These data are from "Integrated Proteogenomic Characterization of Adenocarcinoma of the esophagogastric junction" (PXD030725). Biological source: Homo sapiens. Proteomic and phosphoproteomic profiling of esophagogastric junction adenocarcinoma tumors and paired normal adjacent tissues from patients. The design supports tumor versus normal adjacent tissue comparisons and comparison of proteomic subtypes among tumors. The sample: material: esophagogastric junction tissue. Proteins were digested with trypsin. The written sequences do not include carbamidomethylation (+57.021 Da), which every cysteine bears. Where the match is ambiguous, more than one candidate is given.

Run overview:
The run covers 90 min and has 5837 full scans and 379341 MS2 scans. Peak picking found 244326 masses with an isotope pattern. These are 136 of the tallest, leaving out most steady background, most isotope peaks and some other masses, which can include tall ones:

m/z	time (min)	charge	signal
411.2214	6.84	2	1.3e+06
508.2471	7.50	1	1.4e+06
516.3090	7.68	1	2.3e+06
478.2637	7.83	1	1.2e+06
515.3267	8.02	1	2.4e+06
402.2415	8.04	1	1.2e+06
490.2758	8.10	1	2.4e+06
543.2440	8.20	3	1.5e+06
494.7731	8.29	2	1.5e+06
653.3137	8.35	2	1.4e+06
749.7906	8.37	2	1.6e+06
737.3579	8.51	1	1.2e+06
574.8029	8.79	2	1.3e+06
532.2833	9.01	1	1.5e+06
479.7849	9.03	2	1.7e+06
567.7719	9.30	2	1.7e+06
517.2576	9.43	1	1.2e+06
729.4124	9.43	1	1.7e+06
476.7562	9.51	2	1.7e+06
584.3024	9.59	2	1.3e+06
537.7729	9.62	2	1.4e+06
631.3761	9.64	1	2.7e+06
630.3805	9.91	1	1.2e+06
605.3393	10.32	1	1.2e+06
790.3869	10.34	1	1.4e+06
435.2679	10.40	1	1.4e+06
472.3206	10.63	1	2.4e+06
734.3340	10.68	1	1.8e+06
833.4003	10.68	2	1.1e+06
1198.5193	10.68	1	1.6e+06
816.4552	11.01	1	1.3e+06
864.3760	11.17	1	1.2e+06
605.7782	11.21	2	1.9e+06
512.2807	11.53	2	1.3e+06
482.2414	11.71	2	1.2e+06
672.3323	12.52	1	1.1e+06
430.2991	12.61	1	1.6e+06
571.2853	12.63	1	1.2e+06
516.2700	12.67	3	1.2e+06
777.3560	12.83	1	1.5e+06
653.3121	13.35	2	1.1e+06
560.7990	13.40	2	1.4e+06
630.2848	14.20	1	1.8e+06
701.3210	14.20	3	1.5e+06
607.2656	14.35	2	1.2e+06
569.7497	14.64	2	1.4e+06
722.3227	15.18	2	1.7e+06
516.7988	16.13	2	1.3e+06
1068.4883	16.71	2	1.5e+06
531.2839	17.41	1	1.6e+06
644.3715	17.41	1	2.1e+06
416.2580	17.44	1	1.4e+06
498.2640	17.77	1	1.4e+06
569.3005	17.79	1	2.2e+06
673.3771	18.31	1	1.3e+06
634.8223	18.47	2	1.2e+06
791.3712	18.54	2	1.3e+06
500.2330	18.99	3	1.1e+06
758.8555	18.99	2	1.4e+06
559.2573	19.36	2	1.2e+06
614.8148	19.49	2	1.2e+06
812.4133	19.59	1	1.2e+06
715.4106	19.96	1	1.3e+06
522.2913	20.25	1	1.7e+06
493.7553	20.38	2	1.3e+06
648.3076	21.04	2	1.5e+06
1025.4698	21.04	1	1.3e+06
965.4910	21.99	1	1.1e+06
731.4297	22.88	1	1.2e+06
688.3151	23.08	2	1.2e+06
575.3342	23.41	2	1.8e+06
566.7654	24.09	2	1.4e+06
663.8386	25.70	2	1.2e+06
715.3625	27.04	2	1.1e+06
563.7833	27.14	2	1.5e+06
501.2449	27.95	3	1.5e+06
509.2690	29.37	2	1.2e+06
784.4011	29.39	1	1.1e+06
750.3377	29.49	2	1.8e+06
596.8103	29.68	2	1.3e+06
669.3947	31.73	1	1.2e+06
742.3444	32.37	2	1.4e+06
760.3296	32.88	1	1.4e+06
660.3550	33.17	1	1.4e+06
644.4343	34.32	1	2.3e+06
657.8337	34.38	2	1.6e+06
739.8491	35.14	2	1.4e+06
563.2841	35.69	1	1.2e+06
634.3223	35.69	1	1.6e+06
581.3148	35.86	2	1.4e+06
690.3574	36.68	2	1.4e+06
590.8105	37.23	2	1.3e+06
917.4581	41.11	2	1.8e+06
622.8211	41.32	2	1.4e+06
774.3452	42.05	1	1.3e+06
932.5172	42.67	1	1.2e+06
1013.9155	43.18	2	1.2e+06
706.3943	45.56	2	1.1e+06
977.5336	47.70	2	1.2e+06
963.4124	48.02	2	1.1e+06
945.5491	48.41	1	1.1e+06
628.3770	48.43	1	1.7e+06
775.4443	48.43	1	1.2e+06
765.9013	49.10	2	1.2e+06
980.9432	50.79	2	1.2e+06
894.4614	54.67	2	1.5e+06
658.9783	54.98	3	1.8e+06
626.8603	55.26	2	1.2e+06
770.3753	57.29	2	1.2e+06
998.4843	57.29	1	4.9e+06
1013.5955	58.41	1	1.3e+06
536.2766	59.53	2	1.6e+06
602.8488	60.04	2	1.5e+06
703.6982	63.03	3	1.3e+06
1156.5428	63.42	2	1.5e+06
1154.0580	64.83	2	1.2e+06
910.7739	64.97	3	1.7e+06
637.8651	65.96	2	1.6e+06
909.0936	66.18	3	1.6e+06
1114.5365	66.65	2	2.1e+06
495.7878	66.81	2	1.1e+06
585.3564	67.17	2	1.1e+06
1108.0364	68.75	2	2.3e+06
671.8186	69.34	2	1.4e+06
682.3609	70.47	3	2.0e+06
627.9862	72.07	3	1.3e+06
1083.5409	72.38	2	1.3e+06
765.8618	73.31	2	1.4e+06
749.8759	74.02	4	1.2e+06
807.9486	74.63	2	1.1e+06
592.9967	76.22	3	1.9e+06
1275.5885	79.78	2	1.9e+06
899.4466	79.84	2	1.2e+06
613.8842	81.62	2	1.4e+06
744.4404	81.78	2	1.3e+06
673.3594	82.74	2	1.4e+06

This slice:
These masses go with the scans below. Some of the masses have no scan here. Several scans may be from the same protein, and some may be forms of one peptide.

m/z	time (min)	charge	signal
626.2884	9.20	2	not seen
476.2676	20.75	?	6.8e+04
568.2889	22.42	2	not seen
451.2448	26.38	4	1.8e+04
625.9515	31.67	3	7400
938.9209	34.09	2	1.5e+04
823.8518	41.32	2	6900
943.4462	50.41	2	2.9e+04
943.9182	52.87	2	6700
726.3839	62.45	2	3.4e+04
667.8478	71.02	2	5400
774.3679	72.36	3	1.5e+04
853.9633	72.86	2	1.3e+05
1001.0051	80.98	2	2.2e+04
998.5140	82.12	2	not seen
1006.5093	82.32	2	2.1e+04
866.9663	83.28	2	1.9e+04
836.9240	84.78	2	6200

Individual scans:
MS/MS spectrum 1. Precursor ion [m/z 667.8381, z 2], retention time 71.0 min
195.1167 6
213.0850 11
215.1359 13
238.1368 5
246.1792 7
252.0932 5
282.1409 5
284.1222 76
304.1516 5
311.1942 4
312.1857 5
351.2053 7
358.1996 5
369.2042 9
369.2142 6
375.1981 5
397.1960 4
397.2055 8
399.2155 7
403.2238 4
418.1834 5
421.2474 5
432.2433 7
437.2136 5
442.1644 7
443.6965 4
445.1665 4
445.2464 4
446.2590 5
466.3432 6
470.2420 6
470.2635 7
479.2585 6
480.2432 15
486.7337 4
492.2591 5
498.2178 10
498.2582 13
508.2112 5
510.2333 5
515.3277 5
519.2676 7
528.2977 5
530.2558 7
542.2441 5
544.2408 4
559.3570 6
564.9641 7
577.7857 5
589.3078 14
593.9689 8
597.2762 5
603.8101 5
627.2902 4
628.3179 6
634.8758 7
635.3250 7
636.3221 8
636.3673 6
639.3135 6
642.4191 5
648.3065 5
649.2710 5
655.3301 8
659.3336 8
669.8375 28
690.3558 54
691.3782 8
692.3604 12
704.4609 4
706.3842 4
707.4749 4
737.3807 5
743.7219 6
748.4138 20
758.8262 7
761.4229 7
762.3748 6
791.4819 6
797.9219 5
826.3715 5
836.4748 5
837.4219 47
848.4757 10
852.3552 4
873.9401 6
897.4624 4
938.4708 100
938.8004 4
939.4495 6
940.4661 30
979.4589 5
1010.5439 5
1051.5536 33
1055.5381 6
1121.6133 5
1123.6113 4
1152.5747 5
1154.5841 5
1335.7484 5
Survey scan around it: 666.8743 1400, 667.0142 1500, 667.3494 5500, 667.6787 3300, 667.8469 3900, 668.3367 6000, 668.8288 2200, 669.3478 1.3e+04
Identified fragments: y3 (403.2238), y4 (589.3078), y5 (690.3558), y6 (837.4219), y7 (938.4708), y8 (1051.5536), b2 (213.0850), b3 (284.1222), b4 (397.2055), b5 (498.2582), b5-H2O (480.2432), a4 (369.2142), precursor-NH3^2 (659.3336)
Likeliest peptide: [+26.0157]-EGAITFTWVER [high]
From: Signal transducer and activator of transcription 1-alpha/beta (STAT1, P42224)

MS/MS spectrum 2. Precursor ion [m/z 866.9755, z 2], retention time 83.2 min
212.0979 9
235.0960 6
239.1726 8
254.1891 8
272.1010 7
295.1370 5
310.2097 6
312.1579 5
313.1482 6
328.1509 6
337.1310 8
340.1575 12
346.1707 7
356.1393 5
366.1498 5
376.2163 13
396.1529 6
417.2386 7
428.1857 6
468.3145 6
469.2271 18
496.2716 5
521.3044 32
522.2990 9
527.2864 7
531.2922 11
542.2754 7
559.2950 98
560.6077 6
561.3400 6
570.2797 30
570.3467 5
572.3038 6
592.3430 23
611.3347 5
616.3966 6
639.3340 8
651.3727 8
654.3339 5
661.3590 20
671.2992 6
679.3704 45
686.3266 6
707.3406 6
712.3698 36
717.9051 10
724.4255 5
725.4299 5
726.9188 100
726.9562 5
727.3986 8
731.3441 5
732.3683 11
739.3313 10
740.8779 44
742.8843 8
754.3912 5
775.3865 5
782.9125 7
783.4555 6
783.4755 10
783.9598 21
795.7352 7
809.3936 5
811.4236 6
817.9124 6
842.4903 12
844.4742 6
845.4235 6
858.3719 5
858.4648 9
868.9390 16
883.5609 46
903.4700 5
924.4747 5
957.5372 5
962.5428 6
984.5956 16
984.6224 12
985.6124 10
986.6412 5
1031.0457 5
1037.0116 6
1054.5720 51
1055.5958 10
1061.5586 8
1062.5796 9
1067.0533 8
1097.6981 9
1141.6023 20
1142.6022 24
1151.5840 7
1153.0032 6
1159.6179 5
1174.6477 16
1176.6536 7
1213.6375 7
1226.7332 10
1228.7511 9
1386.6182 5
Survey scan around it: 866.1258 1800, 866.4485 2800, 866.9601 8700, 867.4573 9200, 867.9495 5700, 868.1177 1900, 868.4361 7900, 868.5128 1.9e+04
Identified fragments: y4 (559.2950), y7 (842.4903), y9 (1054.5720), y10 (1141.6023), y13^2 (712.3698), y14^2 (740.8779), b3 (310.2097), b5 (521.3044), b6 (592.3430), b7 (679.3704), b11 (1061.5586), b12 (1174.6477), y4-NH3 (542.2754), y14-NH3^2 (732.3683), b7-H2O (661.3590), precursor-NH3^2 (858.4648), GPNA internal (340.1575), PDGLI internal (496.2716), y10 M+1 (1142.6022)
Likeliest peptide: [+26.0157]-LLGPNASPDGLIPWTR [high]
From: Signal transducer and activator of transcription 1-alpha/beta (STAT1, P42224)

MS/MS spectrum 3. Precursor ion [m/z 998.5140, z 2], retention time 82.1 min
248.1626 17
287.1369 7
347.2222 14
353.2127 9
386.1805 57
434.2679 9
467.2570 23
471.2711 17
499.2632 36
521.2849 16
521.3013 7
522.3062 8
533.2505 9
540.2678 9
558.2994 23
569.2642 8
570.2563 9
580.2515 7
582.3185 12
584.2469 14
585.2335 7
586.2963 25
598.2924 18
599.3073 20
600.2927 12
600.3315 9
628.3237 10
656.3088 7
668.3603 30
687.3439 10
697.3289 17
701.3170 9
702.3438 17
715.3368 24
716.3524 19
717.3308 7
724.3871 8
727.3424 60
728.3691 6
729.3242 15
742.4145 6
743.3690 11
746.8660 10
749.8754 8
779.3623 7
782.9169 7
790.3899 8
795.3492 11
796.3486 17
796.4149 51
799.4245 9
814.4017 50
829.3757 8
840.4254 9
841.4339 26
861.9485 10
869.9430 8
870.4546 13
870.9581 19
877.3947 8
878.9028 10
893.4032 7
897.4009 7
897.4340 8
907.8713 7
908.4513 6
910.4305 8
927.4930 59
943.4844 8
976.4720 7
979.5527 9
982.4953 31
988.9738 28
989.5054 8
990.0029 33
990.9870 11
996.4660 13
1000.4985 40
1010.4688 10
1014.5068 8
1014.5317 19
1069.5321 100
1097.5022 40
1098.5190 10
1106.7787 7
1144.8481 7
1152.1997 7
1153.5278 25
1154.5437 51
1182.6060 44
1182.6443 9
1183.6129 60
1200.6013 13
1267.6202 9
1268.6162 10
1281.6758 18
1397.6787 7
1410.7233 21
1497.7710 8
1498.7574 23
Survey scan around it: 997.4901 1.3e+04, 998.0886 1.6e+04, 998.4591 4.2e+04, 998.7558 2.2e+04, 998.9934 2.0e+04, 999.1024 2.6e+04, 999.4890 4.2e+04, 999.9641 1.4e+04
Identified fragments: y2 (248.1626), y3 (347.2222), y4 (434.2679), y5 (521.2849), y6 (668.3603), y7 (796.4149), y8 (982.4953), y9 (1069.5321), y10 (1182.6060), y11 (1281.6758), y12 (1410.7233), y13 (1497.7710), y15^2 (869.9430), b3 (386.1805), b4 (499.2632), b5 (586.2963), b6 (715.3368), b7 (814.4017), b8 (927.4930), b9 (1014.5317), b10 (1200.6013), b5-NH3 (569.2642), b6-H2O (697.3289), a4 (471.2711), a5 (558.2994), a6 (687.3439), precursor-H2O^2 (989.5054), precursor-NH3^2 (990.0029), y10 M+1 (1183.6129)
Likeliest peptide: WAQLSEVLSWQFSSVTK [high]
From: Signal transducer and activator of transcription 1-alpha/beta (STAT1, P42224)

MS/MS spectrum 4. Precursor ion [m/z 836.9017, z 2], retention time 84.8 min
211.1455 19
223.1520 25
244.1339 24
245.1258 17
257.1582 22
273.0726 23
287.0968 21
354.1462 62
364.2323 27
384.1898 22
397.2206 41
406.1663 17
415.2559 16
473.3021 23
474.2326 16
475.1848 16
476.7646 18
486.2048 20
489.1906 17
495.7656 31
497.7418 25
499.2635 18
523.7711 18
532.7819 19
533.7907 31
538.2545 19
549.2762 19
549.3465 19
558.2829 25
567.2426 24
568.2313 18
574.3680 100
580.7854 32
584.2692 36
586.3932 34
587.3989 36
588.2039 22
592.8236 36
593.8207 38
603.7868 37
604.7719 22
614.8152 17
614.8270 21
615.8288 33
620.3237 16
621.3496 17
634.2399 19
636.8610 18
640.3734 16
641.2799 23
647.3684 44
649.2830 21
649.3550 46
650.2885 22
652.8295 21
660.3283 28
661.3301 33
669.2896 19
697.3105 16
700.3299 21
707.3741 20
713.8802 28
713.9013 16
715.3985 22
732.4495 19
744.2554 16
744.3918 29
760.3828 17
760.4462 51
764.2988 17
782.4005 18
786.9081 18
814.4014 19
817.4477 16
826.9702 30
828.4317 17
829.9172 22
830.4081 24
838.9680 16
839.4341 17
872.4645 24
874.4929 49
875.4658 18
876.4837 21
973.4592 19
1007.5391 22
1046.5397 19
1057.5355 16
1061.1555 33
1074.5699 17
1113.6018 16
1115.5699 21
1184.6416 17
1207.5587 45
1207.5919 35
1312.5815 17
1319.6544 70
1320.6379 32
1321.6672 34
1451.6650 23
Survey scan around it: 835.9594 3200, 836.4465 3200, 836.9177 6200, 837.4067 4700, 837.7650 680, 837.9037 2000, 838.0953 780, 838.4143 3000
Identified fragments: y3 (354.1462), b3 (364.2323), b5 (574.3680), b6 (760.4462), b7 (874.4929), b9 (1046.5397), b9^2 (523.7711), b10^2 (603.7868), b11 (1319.6544), b11^2 (660.3283), a2 (223.1520), a6 (732.4495)
Likeliest peptide: HLLPLWNDGCIMGF [very high]
From: Signal transducer and activator of transcription 1-alpha/beta (STAT1, P42224)

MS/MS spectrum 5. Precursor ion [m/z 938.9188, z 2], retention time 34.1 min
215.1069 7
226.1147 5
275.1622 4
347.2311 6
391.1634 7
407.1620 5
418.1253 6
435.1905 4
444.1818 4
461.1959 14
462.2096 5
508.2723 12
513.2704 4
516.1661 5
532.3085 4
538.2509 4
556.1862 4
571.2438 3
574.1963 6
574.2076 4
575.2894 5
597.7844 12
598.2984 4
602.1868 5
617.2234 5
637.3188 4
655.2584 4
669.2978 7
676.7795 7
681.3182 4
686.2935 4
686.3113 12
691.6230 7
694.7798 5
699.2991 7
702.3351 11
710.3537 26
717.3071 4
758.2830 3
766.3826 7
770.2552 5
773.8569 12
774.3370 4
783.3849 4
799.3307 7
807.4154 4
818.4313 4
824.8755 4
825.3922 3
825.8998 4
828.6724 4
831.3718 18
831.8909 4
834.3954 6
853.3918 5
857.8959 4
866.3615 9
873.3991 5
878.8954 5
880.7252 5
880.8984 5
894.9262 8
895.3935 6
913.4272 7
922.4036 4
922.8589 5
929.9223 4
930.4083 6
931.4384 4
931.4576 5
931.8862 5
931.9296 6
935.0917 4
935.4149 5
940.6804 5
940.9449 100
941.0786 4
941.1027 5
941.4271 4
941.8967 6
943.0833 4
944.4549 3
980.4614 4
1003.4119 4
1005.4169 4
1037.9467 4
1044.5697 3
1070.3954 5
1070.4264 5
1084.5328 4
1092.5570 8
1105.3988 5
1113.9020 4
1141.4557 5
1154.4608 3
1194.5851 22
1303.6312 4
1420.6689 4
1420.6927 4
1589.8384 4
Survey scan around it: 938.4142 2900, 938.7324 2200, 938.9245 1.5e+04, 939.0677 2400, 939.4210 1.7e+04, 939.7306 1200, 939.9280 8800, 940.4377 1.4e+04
Identified fragments: y4 (508.2723), y5 (637.3188), y7 (807.4154), y11 (1303.6312), y14^2 (773.8569), y15^2 (831.3718), y16^2 (895.3935), b6 (574.2076), b10 (1070.4264), b11 (1141.4557), b13-NH3^2 (676.7795), precursor-H2O^2 (929.9223), precursor-NH3^2 (930.4083)
Likeliest peptide: SQN[+0.9840]GGEPDFHAVEPYTK [very low]
From: Signal transducer and activator of transcription 1-alpha/beta (STAT1, P42224), if the peptide is right

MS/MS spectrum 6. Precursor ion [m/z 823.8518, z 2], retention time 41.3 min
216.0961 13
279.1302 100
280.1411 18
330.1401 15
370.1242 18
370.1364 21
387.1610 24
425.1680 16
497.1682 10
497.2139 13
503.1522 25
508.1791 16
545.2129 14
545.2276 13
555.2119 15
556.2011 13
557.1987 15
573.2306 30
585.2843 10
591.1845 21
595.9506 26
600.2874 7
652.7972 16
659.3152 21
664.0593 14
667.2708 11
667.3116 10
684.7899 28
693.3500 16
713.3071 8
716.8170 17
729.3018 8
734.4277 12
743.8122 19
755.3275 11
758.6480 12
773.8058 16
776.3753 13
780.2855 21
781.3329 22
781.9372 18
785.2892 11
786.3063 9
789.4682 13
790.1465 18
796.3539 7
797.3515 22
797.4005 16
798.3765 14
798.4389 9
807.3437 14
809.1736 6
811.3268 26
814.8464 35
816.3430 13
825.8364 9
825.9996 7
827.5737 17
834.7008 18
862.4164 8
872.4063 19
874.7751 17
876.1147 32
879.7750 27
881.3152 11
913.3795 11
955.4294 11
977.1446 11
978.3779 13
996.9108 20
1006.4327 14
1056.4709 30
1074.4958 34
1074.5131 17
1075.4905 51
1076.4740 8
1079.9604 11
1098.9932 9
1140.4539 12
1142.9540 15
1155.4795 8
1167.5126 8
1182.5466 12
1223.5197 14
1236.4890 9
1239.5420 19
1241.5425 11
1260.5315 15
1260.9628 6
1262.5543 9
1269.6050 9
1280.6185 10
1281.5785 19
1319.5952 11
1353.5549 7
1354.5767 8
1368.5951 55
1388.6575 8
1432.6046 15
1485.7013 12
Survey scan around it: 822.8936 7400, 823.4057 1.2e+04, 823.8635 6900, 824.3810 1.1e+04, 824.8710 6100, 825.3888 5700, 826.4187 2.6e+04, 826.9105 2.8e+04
Identified fragments: y2 (279.1302), y7 (862.4164), y9 (1074.4958), y11 (1260.5315), b2 (216.0961), b3 (330.1401), b4 (387.1610), b6 (573.2306), b11 (1140.4539), b12 (1239.5420), b13 (1368.5951), b13^2 (684.7899), y9-H2O (1056.4709), b4-NH3 (370.1364), b6-H2O (555.2119), b6-NH3 (556.2011), a6 (545.2276), precursor-H2O^2 (814.8464), PDFH internal (497.2139)
Likeliest peptide: SQNGGEPDFHAVEPY [very high]
From: Signal transducer and activator of transcription 1-alpha/beta (STAT1, P42224)

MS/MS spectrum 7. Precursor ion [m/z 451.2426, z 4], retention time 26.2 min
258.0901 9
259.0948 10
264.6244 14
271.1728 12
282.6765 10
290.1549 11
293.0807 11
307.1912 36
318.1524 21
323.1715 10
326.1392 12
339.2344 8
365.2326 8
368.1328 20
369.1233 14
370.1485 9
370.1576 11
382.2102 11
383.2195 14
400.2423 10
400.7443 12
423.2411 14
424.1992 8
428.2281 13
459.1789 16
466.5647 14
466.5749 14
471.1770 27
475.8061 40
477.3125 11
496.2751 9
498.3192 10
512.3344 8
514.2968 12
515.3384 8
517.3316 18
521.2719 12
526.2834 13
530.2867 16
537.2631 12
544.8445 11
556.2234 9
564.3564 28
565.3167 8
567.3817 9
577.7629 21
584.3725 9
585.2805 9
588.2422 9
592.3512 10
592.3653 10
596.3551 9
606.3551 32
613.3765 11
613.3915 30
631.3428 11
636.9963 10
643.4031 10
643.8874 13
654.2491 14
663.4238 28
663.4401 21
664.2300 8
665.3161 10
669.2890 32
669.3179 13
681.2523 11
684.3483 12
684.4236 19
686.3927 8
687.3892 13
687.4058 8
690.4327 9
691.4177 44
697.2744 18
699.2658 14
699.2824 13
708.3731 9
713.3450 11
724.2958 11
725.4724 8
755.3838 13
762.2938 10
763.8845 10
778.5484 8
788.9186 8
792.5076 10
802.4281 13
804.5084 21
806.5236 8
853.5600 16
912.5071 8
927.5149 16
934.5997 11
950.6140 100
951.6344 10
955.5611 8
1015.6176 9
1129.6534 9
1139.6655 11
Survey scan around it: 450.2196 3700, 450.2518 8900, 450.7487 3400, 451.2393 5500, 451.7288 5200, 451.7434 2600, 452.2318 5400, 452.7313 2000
Identified fragments: y7 (853.5600), y8 (950.6140), y8^2 (475.8061), y11^2 (643.4031), y13^2 (788.9186), y13^3 (526.2834), b3-H2O (368.1328), b3-NH3 (369.1233), b6-H2O (697.2744), b12-H2O^2 (713.3450)
Likeliest peptide: QPCMPTHPQRPLVLK [high]
From: Signal transducer and activator of transcription 1-alpha/beta (STAT1, P42224) (or a close relative)

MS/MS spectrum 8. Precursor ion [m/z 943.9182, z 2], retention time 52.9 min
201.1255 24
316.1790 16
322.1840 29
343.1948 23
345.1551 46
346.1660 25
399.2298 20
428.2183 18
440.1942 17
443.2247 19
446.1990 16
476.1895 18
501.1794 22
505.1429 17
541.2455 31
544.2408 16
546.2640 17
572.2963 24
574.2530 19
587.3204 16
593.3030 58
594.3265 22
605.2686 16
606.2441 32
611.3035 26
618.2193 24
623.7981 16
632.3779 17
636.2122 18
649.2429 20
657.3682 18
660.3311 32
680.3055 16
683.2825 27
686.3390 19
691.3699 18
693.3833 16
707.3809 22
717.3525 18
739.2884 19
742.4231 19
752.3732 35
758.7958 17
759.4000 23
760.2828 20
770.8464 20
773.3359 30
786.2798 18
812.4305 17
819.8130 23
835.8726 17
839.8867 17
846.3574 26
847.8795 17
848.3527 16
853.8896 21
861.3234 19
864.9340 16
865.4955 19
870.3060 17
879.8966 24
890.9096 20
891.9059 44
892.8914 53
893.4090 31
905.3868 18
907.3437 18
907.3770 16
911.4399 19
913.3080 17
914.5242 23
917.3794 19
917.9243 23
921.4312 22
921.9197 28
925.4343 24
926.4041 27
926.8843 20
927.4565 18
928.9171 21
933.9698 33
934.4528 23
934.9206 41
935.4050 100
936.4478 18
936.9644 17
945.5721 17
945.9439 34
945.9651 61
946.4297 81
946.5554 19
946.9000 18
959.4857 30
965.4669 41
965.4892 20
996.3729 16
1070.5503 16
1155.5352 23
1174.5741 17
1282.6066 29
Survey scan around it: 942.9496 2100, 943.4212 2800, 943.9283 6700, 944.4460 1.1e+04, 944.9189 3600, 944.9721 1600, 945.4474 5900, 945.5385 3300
Identified fragments: none made
Likeliest peptide: not identified

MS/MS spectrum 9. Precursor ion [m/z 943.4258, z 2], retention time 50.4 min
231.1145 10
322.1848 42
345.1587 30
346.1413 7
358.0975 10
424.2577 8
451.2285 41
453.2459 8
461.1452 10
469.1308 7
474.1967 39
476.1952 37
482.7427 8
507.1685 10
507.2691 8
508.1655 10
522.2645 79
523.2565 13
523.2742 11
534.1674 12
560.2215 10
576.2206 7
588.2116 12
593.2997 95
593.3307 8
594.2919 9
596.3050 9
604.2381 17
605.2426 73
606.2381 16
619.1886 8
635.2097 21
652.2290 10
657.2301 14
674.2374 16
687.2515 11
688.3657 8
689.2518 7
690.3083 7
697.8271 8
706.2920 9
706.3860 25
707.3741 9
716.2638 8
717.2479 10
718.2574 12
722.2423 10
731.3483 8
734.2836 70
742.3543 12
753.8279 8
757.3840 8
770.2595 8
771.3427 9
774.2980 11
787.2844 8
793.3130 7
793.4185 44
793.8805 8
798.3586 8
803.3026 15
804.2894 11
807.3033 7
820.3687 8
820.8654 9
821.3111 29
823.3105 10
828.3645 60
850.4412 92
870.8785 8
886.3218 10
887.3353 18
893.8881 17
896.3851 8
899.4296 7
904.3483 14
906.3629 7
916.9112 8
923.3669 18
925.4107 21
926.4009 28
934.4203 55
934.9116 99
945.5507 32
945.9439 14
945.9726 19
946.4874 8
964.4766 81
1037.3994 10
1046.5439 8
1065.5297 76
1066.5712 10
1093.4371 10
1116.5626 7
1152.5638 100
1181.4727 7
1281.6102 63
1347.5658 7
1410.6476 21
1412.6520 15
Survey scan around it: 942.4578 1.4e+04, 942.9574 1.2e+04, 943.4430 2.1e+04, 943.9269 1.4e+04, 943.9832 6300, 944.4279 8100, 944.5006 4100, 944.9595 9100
Identified fragments: y2 (322.1848), y3 (451.2285), y4 (522.2645), y5 (593.2997), y6 (706.3860), y7 (793.4185), y8 (850.4412), y9 (964.4766), y9^2 (482.7427), y10 (1065.5297), y11 (1152.5638), y12 (1281.6102), y13 (1410.6476), y14^2 (771.3427), y15^2 (828.3645), y16^2 (893.8881), b2 (231.1145), b3 (345.1587), b4 (476.1952), b5 (605.2426), b6 (734.2836), b7 (821.3111), b10 (1093.4371), y6-H2O (688.3657), y9-H2O (946.4874), b5-NH3 (588.2116), b6-H2O (716.2638), b6-NH3 (717.2479), b7-H2O (803.3026), b7-NH3 (804.2894), b8-H2O (904.3483), b13-NH3 (1347.5658), a6 (706.2920), precursor-H2O^2 (934.4203), precursor-NH3^2 (934.9116)
Likeliest peptide: VMNMEESTNGSLAAEFR [very high]
From: Signal transducer and activator of transcription 1-alpha/beta (STAT1, P42224)

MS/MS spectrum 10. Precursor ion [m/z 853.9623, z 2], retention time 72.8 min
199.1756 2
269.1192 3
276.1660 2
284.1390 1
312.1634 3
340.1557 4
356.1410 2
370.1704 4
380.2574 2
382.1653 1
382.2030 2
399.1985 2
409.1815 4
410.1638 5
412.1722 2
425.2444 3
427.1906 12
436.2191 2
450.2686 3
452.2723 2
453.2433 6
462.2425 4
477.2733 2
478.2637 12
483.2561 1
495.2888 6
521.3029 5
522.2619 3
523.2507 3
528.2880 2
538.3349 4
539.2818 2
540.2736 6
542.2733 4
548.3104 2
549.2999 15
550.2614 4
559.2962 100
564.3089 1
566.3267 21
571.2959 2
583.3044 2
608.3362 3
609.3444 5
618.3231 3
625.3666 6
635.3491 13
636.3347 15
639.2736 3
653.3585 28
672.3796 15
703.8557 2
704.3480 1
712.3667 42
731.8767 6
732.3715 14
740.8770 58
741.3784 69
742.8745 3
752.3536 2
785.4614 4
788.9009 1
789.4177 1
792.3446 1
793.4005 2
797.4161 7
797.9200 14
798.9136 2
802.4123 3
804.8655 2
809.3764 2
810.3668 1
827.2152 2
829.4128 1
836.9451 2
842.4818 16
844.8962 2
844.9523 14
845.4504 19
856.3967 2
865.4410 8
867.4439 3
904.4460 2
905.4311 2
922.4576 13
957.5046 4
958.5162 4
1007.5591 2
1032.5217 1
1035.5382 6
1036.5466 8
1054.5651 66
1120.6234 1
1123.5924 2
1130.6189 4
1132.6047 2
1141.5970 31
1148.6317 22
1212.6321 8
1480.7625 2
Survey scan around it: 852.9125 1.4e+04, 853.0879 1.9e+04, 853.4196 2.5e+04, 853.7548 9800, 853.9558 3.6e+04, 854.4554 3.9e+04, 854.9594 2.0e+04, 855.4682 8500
Against scan 2, the neutral mass is about 26.03 Da lighter. Shared peaks include that scan's y4, y7, y9, y10, y13^2 and y14^2. Moved by the same mass: that scan's b5 to 495.2888, b6 to 566.3267, b7 to 653.3585, b11 to 1035.5382, b12 to 1148.6317.
Identified fragments: y2 (276.1660), y3 (462.2425), y4 (559.2962), y5 (672.3796), y6 (785.4614), y7 (842.4818), y8 (957.5046), y9 (1054.5651), y10 (1141.5970), y10^2 (571.2959), y11 (1212.6321), y13^2 (712.3667), y14 (1480.7625), y14^2 (740.8770), y15^2 (797.4161), b5 (495.2888), b6 (566.3267), b7 (653.3585), b9 (865.4410), b10 (922.4576), b11 (1035.5382), b12 (1148.6317), y4-NH3 (542.2733), y9-H2O (1036.5466), y10-H2O (1123.5924), y13-NH3^2 (703.8557), y14-H2O^2 (731.8767), y14-NH3^2 (732.3715), y15-NH3^2 (788.9009), b5-H2O (477.2733), b5-NH3 (478.2637), b6-H2O (548.3104), b6-NH3 (549.2999), b7-H2O (635.3491), b7-NH3 (636.3347), b10-H2O (904.4460), b10-NH3 (905.4311), b12-H2O (1130.6189), a2 (199.1756), a6 (538.3349), a7 (625.3666), a12 (1120.6234), precursor-H2O^2 (844.9523), precursor-NH3^2 (845.4504), PW internal (284.1390), PNAS internal (370.1704), y14^2 M+1 (741.3784), y8 M+1 (958.5162)
Likeliest peptide: LLGPNASPDGLIPWTR [very high]
From: Signal transducer and activator of transcription 1-alpha/beta (STAT1, P42224)

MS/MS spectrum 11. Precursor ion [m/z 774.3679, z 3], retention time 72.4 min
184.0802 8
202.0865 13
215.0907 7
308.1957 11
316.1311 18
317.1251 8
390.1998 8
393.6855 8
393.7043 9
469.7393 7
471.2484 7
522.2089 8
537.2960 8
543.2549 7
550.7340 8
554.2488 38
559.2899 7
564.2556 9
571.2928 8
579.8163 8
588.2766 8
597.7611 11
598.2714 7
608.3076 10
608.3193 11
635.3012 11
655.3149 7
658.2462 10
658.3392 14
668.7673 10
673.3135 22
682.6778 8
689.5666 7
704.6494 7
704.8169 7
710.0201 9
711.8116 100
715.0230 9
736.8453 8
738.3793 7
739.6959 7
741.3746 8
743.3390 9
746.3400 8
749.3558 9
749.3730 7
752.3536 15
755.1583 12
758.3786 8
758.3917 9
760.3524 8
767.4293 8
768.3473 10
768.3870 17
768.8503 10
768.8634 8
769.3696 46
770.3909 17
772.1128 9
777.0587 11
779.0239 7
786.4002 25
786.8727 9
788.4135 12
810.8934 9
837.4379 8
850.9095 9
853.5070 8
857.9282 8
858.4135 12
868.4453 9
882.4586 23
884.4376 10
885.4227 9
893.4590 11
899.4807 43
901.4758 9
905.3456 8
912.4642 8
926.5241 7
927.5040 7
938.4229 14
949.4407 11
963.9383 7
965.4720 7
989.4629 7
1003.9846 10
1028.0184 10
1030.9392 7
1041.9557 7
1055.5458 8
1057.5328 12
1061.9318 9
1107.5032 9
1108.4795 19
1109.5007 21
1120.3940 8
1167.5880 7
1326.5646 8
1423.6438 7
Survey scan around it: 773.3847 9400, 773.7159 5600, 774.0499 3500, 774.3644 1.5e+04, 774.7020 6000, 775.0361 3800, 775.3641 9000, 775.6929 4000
Identified fragments: y6 (752.3536), y9 (1107.5032), y9^2 (554.2488), y10^2 (597.7611), y12^2 (711.8116), y13^2 (768.3473), b6 (673.3135), b7 (786.4002), b8 (899.4807), b7-H2O (768.3870), b7-NH3 (769.3696), b8-NH3 (882.4586), PMS internal (316.1311), y13^2 M+1 (768.8503)
Likeliest peptide: LQTTDNLLPMSPEEFDEVSR [high]
From: Signal transducer and activator of transcription 1-alpha/beta (STAT1, P42224)

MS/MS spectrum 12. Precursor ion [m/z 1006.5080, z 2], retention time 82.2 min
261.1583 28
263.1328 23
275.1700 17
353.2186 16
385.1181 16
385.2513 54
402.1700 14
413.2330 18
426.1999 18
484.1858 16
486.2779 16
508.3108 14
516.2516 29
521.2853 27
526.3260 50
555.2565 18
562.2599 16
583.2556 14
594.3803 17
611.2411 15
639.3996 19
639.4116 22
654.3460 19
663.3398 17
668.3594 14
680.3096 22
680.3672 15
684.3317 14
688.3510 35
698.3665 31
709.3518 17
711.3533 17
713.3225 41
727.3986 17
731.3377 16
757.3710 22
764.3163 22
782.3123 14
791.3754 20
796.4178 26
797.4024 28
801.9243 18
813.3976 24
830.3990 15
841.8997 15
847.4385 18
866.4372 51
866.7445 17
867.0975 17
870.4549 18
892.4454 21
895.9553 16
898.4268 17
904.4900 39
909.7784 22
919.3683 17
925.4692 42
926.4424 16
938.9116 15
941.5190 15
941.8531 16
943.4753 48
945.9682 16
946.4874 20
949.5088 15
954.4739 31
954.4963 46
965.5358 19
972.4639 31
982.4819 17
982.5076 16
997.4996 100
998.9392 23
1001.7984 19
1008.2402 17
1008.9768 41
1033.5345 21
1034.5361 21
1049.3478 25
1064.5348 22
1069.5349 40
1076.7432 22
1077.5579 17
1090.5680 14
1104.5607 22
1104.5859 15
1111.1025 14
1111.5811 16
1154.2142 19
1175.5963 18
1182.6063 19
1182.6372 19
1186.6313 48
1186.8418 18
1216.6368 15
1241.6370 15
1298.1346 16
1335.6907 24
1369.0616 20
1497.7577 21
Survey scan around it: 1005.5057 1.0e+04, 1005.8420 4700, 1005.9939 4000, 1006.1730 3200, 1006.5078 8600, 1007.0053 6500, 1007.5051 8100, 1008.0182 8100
Relative to scan 3, the neutral mass is about 15.99 Da heavier. Shared peaks include scan 3's y5, y6, y7, y8, y9, y10 and y13. Shifted by that mass: scan 3's b3 to 402.1700, b6 to 731.3377, b7 to 830.3990, b8 to 943.4753.
Identified fragments: y5 (521.2853), y6 (668.3594), y7 (796.4178), y8 (982.5076), y9 (1069.5349), y10 (1182.6063), y13 (1497.7577), b3 (402.1700), b6 (731.3377), b7 (830.3990), b8 (943.4753), y14-NH3^2 (797.4024), b6-H2O (713.3225), b8-H2O (925.4692), precursor-H2O^2 (997.4996)
Likeliest peptide: W[+15.9949]AQLSEVLSWQFSSVTK [moderate]
From: Signal transducer and activator of transcription 1-alpha/beta (STAT1, P42224), if the peptide is right

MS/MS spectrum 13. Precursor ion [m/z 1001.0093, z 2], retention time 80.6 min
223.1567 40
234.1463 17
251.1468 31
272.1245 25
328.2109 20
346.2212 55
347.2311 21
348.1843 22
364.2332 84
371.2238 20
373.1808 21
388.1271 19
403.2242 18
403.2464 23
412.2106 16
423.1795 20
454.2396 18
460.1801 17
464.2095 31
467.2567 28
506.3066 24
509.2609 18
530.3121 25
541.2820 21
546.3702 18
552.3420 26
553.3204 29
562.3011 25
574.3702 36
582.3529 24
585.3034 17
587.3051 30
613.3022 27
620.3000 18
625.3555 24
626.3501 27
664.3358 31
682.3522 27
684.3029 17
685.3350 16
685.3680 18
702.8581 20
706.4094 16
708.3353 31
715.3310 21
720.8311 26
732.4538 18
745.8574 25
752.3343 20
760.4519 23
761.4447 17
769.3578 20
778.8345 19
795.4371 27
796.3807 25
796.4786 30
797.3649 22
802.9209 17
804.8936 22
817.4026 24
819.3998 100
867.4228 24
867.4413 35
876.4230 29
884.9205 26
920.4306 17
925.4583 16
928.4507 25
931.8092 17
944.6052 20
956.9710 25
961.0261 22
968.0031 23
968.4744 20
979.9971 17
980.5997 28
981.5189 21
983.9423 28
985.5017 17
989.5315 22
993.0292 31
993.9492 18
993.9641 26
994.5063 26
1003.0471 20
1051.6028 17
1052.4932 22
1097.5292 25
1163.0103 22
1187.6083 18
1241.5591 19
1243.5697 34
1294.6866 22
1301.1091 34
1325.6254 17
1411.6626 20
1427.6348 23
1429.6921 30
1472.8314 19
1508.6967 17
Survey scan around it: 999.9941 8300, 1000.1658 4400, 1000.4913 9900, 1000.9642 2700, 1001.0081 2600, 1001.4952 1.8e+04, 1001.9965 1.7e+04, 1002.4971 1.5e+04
Relative to scan 4, the neutral mass is about 328.22 Da heavier. The peaks in common include scan 4's b3, b5 and b6. Shifted by that mass: that scan's y3 to 682.3522 (y6 here).
Identified fragments: y2 (234.1463), y3 (347.2311), y6 (682.3522), y7 (795.4371), y11 (1241.5591), y12 (1427.6348), y14^2 (819.3998), b2 (251.1468), b3 (364.2332), b5 (574.3702), b6 (760.4519), b8 (989.5315), y6-H2O (664.3358), y15-NH3^2 (867.4228), b3-H2O (346.2212), b13-NH3^2 (745.8574), a2 (223.1567), a6 (732.4538)
Likeliest peptide: HLLPLWNDGCIMGFISK [very high]
From: Signal transducer and activator of transcription 1-alpha/beta (STAT1, P42224)

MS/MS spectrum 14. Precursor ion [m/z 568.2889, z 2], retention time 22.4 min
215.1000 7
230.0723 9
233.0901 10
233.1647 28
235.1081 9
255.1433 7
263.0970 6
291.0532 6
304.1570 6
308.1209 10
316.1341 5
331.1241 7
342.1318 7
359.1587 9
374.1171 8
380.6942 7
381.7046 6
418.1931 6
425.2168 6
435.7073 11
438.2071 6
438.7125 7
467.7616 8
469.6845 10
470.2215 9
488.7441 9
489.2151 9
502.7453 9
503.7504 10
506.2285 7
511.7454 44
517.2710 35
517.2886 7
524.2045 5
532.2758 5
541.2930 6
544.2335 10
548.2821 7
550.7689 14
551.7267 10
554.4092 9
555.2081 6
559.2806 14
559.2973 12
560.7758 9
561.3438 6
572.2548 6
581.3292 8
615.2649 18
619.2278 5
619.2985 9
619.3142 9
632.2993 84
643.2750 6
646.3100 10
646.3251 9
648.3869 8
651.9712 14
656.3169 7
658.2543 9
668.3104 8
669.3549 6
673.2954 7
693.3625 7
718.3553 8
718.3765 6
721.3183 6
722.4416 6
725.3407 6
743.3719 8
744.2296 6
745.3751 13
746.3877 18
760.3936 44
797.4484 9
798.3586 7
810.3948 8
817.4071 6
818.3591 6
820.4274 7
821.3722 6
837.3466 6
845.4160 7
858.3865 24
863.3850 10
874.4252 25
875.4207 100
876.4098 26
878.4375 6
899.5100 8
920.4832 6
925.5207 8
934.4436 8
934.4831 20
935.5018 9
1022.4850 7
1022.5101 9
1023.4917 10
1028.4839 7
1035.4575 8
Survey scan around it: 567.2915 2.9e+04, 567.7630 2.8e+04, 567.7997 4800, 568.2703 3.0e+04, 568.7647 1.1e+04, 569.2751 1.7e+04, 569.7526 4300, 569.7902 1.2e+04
Identified fragments: y2 (304.1570), y4 (517.2710), y5 (632.2993), y6 (760.3936), y6^2 (380.6942), y7 (875.4207), y7^2 (438.2071), y8 (1022.4850), y8^2 (511.7454), b5 (619.3142), b6 (718.3765), y5-NH3 (615.2649), y6-NH3 (743.3719), y7-NH3 (858.3865), y8-H2O^2 (502.7453), a2 (233.1647), precursor-H2O^2 (559.2806)
Likeliest peptide: LFDKDVNER [very high]
From: Signal transducer and activator of transcription 1-alpha/beta (STAT1, P42224)

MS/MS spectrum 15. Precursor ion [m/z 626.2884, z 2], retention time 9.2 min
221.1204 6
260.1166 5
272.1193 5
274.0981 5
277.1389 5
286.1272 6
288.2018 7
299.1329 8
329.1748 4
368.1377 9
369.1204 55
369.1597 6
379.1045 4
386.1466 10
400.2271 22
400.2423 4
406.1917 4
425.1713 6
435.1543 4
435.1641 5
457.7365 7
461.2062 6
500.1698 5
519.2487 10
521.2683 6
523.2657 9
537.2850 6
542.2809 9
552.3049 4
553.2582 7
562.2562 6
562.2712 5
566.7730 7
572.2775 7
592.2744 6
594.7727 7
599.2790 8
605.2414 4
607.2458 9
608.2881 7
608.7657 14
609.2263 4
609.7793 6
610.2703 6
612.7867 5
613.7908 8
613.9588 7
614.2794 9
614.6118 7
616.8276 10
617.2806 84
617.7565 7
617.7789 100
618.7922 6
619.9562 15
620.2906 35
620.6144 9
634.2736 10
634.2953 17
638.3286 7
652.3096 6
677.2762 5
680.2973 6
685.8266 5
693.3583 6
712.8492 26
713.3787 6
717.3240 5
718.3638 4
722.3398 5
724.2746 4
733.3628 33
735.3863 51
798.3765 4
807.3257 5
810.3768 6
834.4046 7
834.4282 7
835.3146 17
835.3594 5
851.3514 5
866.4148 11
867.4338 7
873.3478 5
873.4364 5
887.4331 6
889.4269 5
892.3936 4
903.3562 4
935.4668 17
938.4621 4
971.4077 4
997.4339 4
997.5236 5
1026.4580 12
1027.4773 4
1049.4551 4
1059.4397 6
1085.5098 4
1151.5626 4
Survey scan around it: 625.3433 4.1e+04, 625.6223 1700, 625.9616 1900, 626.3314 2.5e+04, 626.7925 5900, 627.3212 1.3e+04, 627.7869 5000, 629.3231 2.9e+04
Identified fragments: y3 (400.2271), y4 (537.2850), y5 (638.3286), y6 (735.3863), y7 (866.4148), y8 (1026.4580), y9^2 (562.2562), b3 (386.1466), y6-NH3 (718.3638), y9-H2O^2 (553.2582), b3-H2O (368.1377), b3-NH3 (369.1204), b7-NH3 (835.3146), b9-H2O (1059.4397), precursor-H2O^2 (617.2806), precursor-NH3^2 (617.7789)
Likeliest peptide: QPCMPTHPQR [very high]
From: Signal transducer and activator of transcription 1-alpha/beta (STAT1, P42224) (or a close relative)

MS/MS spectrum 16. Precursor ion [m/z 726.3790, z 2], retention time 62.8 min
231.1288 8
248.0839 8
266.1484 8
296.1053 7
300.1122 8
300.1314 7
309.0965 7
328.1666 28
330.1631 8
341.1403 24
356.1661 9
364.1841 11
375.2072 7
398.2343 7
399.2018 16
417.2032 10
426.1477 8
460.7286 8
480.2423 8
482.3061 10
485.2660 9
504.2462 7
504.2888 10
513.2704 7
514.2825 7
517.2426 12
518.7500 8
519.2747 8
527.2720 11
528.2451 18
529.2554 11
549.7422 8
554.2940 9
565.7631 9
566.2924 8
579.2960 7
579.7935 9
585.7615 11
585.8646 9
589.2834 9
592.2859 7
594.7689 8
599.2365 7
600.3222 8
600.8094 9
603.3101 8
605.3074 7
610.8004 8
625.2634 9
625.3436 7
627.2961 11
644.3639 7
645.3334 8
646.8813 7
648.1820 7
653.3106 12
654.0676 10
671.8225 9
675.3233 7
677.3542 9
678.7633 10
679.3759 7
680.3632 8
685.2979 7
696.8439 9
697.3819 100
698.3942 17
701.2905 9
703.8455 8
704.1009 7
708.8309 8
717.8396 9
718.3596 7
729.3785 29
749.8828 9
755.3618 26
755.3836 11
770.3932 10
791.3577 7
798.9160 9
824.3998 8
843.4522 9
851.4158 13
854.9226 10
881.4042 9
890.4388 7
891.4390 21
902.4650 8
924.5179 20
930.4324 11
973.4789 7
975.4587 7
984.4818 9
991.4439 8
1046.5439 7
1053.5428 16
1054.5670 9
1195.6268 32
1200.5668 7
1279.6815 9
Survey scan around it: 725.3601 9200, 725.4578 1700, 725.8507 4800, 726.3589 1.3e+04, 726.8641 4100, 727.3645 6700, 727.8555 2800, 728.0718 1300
Identified fragments: y5 (600.3222), y6 (697.3819), y8 (924.5179), y9 (1053.5428), y9^2 (527.2720), y11 (1195.6268), b3 (328.1666), b4 (399.2018), b5 (528.2451), b7 (755.3836), y6-H2O (679.3759), y6-NH3 (680.3632), y10-NH3^2 (554.2940), b6-NH3 (625.2634), PEN internal (341.1403)
Likeliest peptide: [+26.0157]-VMAAENIPENPLK [low]
From: Signal transducer and activator of transcription 1-alpha/beta (STAT1, P42224), if the peptide is right

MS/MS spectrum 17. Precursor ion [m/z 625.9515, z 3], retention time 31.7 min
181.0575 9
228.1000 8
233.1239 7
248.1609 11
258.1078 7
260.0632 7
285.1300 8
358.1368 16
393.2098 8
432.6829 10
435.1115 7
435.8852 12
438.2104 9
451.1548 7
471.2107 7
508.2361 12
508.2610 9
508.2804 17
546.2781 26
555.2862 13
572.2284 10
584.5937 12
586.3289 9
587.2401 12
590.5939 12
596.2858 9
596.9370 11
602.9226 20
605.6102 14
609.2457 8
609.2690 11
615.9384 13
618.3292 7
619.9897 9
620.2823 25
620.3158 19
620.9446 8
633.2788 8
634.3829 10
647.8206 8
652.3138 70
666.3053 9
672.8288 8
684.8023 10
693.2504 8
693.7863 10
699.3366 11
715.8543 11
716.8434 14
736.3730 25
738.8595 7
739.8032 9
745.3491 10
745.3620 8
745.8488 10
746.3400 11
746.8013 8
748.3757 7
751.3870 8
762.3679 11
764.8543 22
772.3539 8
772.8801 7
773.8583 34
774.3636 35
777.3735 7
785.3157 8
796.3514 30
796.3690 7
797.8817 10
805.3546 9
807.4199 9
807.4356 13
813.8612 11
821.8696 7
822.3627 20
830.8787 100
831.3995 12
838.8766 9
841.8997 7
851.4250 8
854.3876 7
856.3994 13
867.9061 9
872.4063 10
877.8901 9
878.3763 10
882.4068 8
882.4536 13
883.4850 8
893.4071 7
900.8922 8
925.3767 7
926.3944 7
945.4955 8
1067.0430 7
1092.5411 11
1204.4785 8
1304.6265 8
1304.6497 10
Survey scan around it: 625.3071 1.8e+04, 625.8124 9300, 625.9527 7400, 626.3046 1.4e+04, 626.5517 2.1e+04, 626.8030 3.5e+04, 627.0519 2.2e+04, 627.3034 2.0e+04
Identified fragments: y2 (248.1609), y4 (508.2804), y6 (736.3730), y7 (807.4199), y9^2 (546.2781), y11^2 (652.3138), y12^2 (716.8434), y13^2 (745.3491), y14^2 (773.8583), y15^2 (830.8787), b8 (785.3157), b12^2 (620.2823), b13^2 (684.8023), y3-H2O (393.2098), y14-H2O^2 (764.8543), y15-H2O^2 (821.8696), y15-NH3^2 (822.3627), NGGE internal (358.1368), y13^2 M+1 (745.8488), y14^2 M+1 (774.3636)
Likeliest peptide: SQNGGEPDFHAVEPYTK [very high]
From: Signal transducer and activator of transcription 1-alpha/beta (STAT1, P42224)

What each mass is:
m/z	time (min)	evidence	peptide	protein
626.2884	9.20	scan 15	QPCMPTHPQR	STAT1 (or a close relative)
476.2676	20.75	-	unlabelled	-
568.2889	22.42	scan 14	LFDKDVNER	STAT1
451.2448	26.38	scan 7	QPCMPTHPQRPLVLK	STAT1 (or a close relative)
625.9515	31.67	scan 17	SQNGGEPDFHAVEPYTK	STAT1
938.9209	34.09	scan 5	SQN[+0.9840]GGEPDFHAVEPYTK (only a guess)	STAT1, if the peptide is right
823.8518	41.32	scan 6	SQNGGEPDFHAVEPY	STAT1
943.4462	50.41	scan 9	VMNMEESTNGSLAAEFR	STAT1
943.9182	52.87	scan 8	unlabelled	-
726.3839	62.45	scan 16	[+26.0157]-VMAAENIPENPLK (only a guess)	STAT1, if the peptide is right
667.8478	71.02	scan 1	[+26.0157]-EGAITFTWVER	STAT1
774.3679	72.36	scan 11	LQTTDNLLPMSPEEFDEVSR	STAT1
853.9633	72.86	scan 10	LLGPNASPDGLIPWTR	STAT1
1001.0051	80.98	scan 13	HLLPLWNDGCIMGFISK	STAT1
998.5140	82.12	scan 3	WAQLSEVLSWQFSSVTK	STAT1
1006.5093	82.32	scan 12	W[+15.9949]AQLSEVLSWQFSSVTK (uncertain)	STAT1, if the peptide is right
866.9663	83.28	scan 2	[+26.0157]-LLGPNASPDGLIPWTR	STAT1
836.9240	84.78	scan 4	HLLPLWNDGCIMGF	STAT1

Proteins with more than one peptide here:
- Scans 1, 2, 3, 4, 6, 7, 9, 10, 11, 13, 14, 15 and 17: 12 peptides of Signal transducer and activator of transcription 1-alpha/beta (STAT1, P42224). These scans cover residues 322-336, 363-371, 389-405, 495-511, 526-541, 568-584, 609-636 and 717-736 of its 750 residues. 2 of the peptides could also come from a close relative. Scans 5, 12 and 16 may belong here too.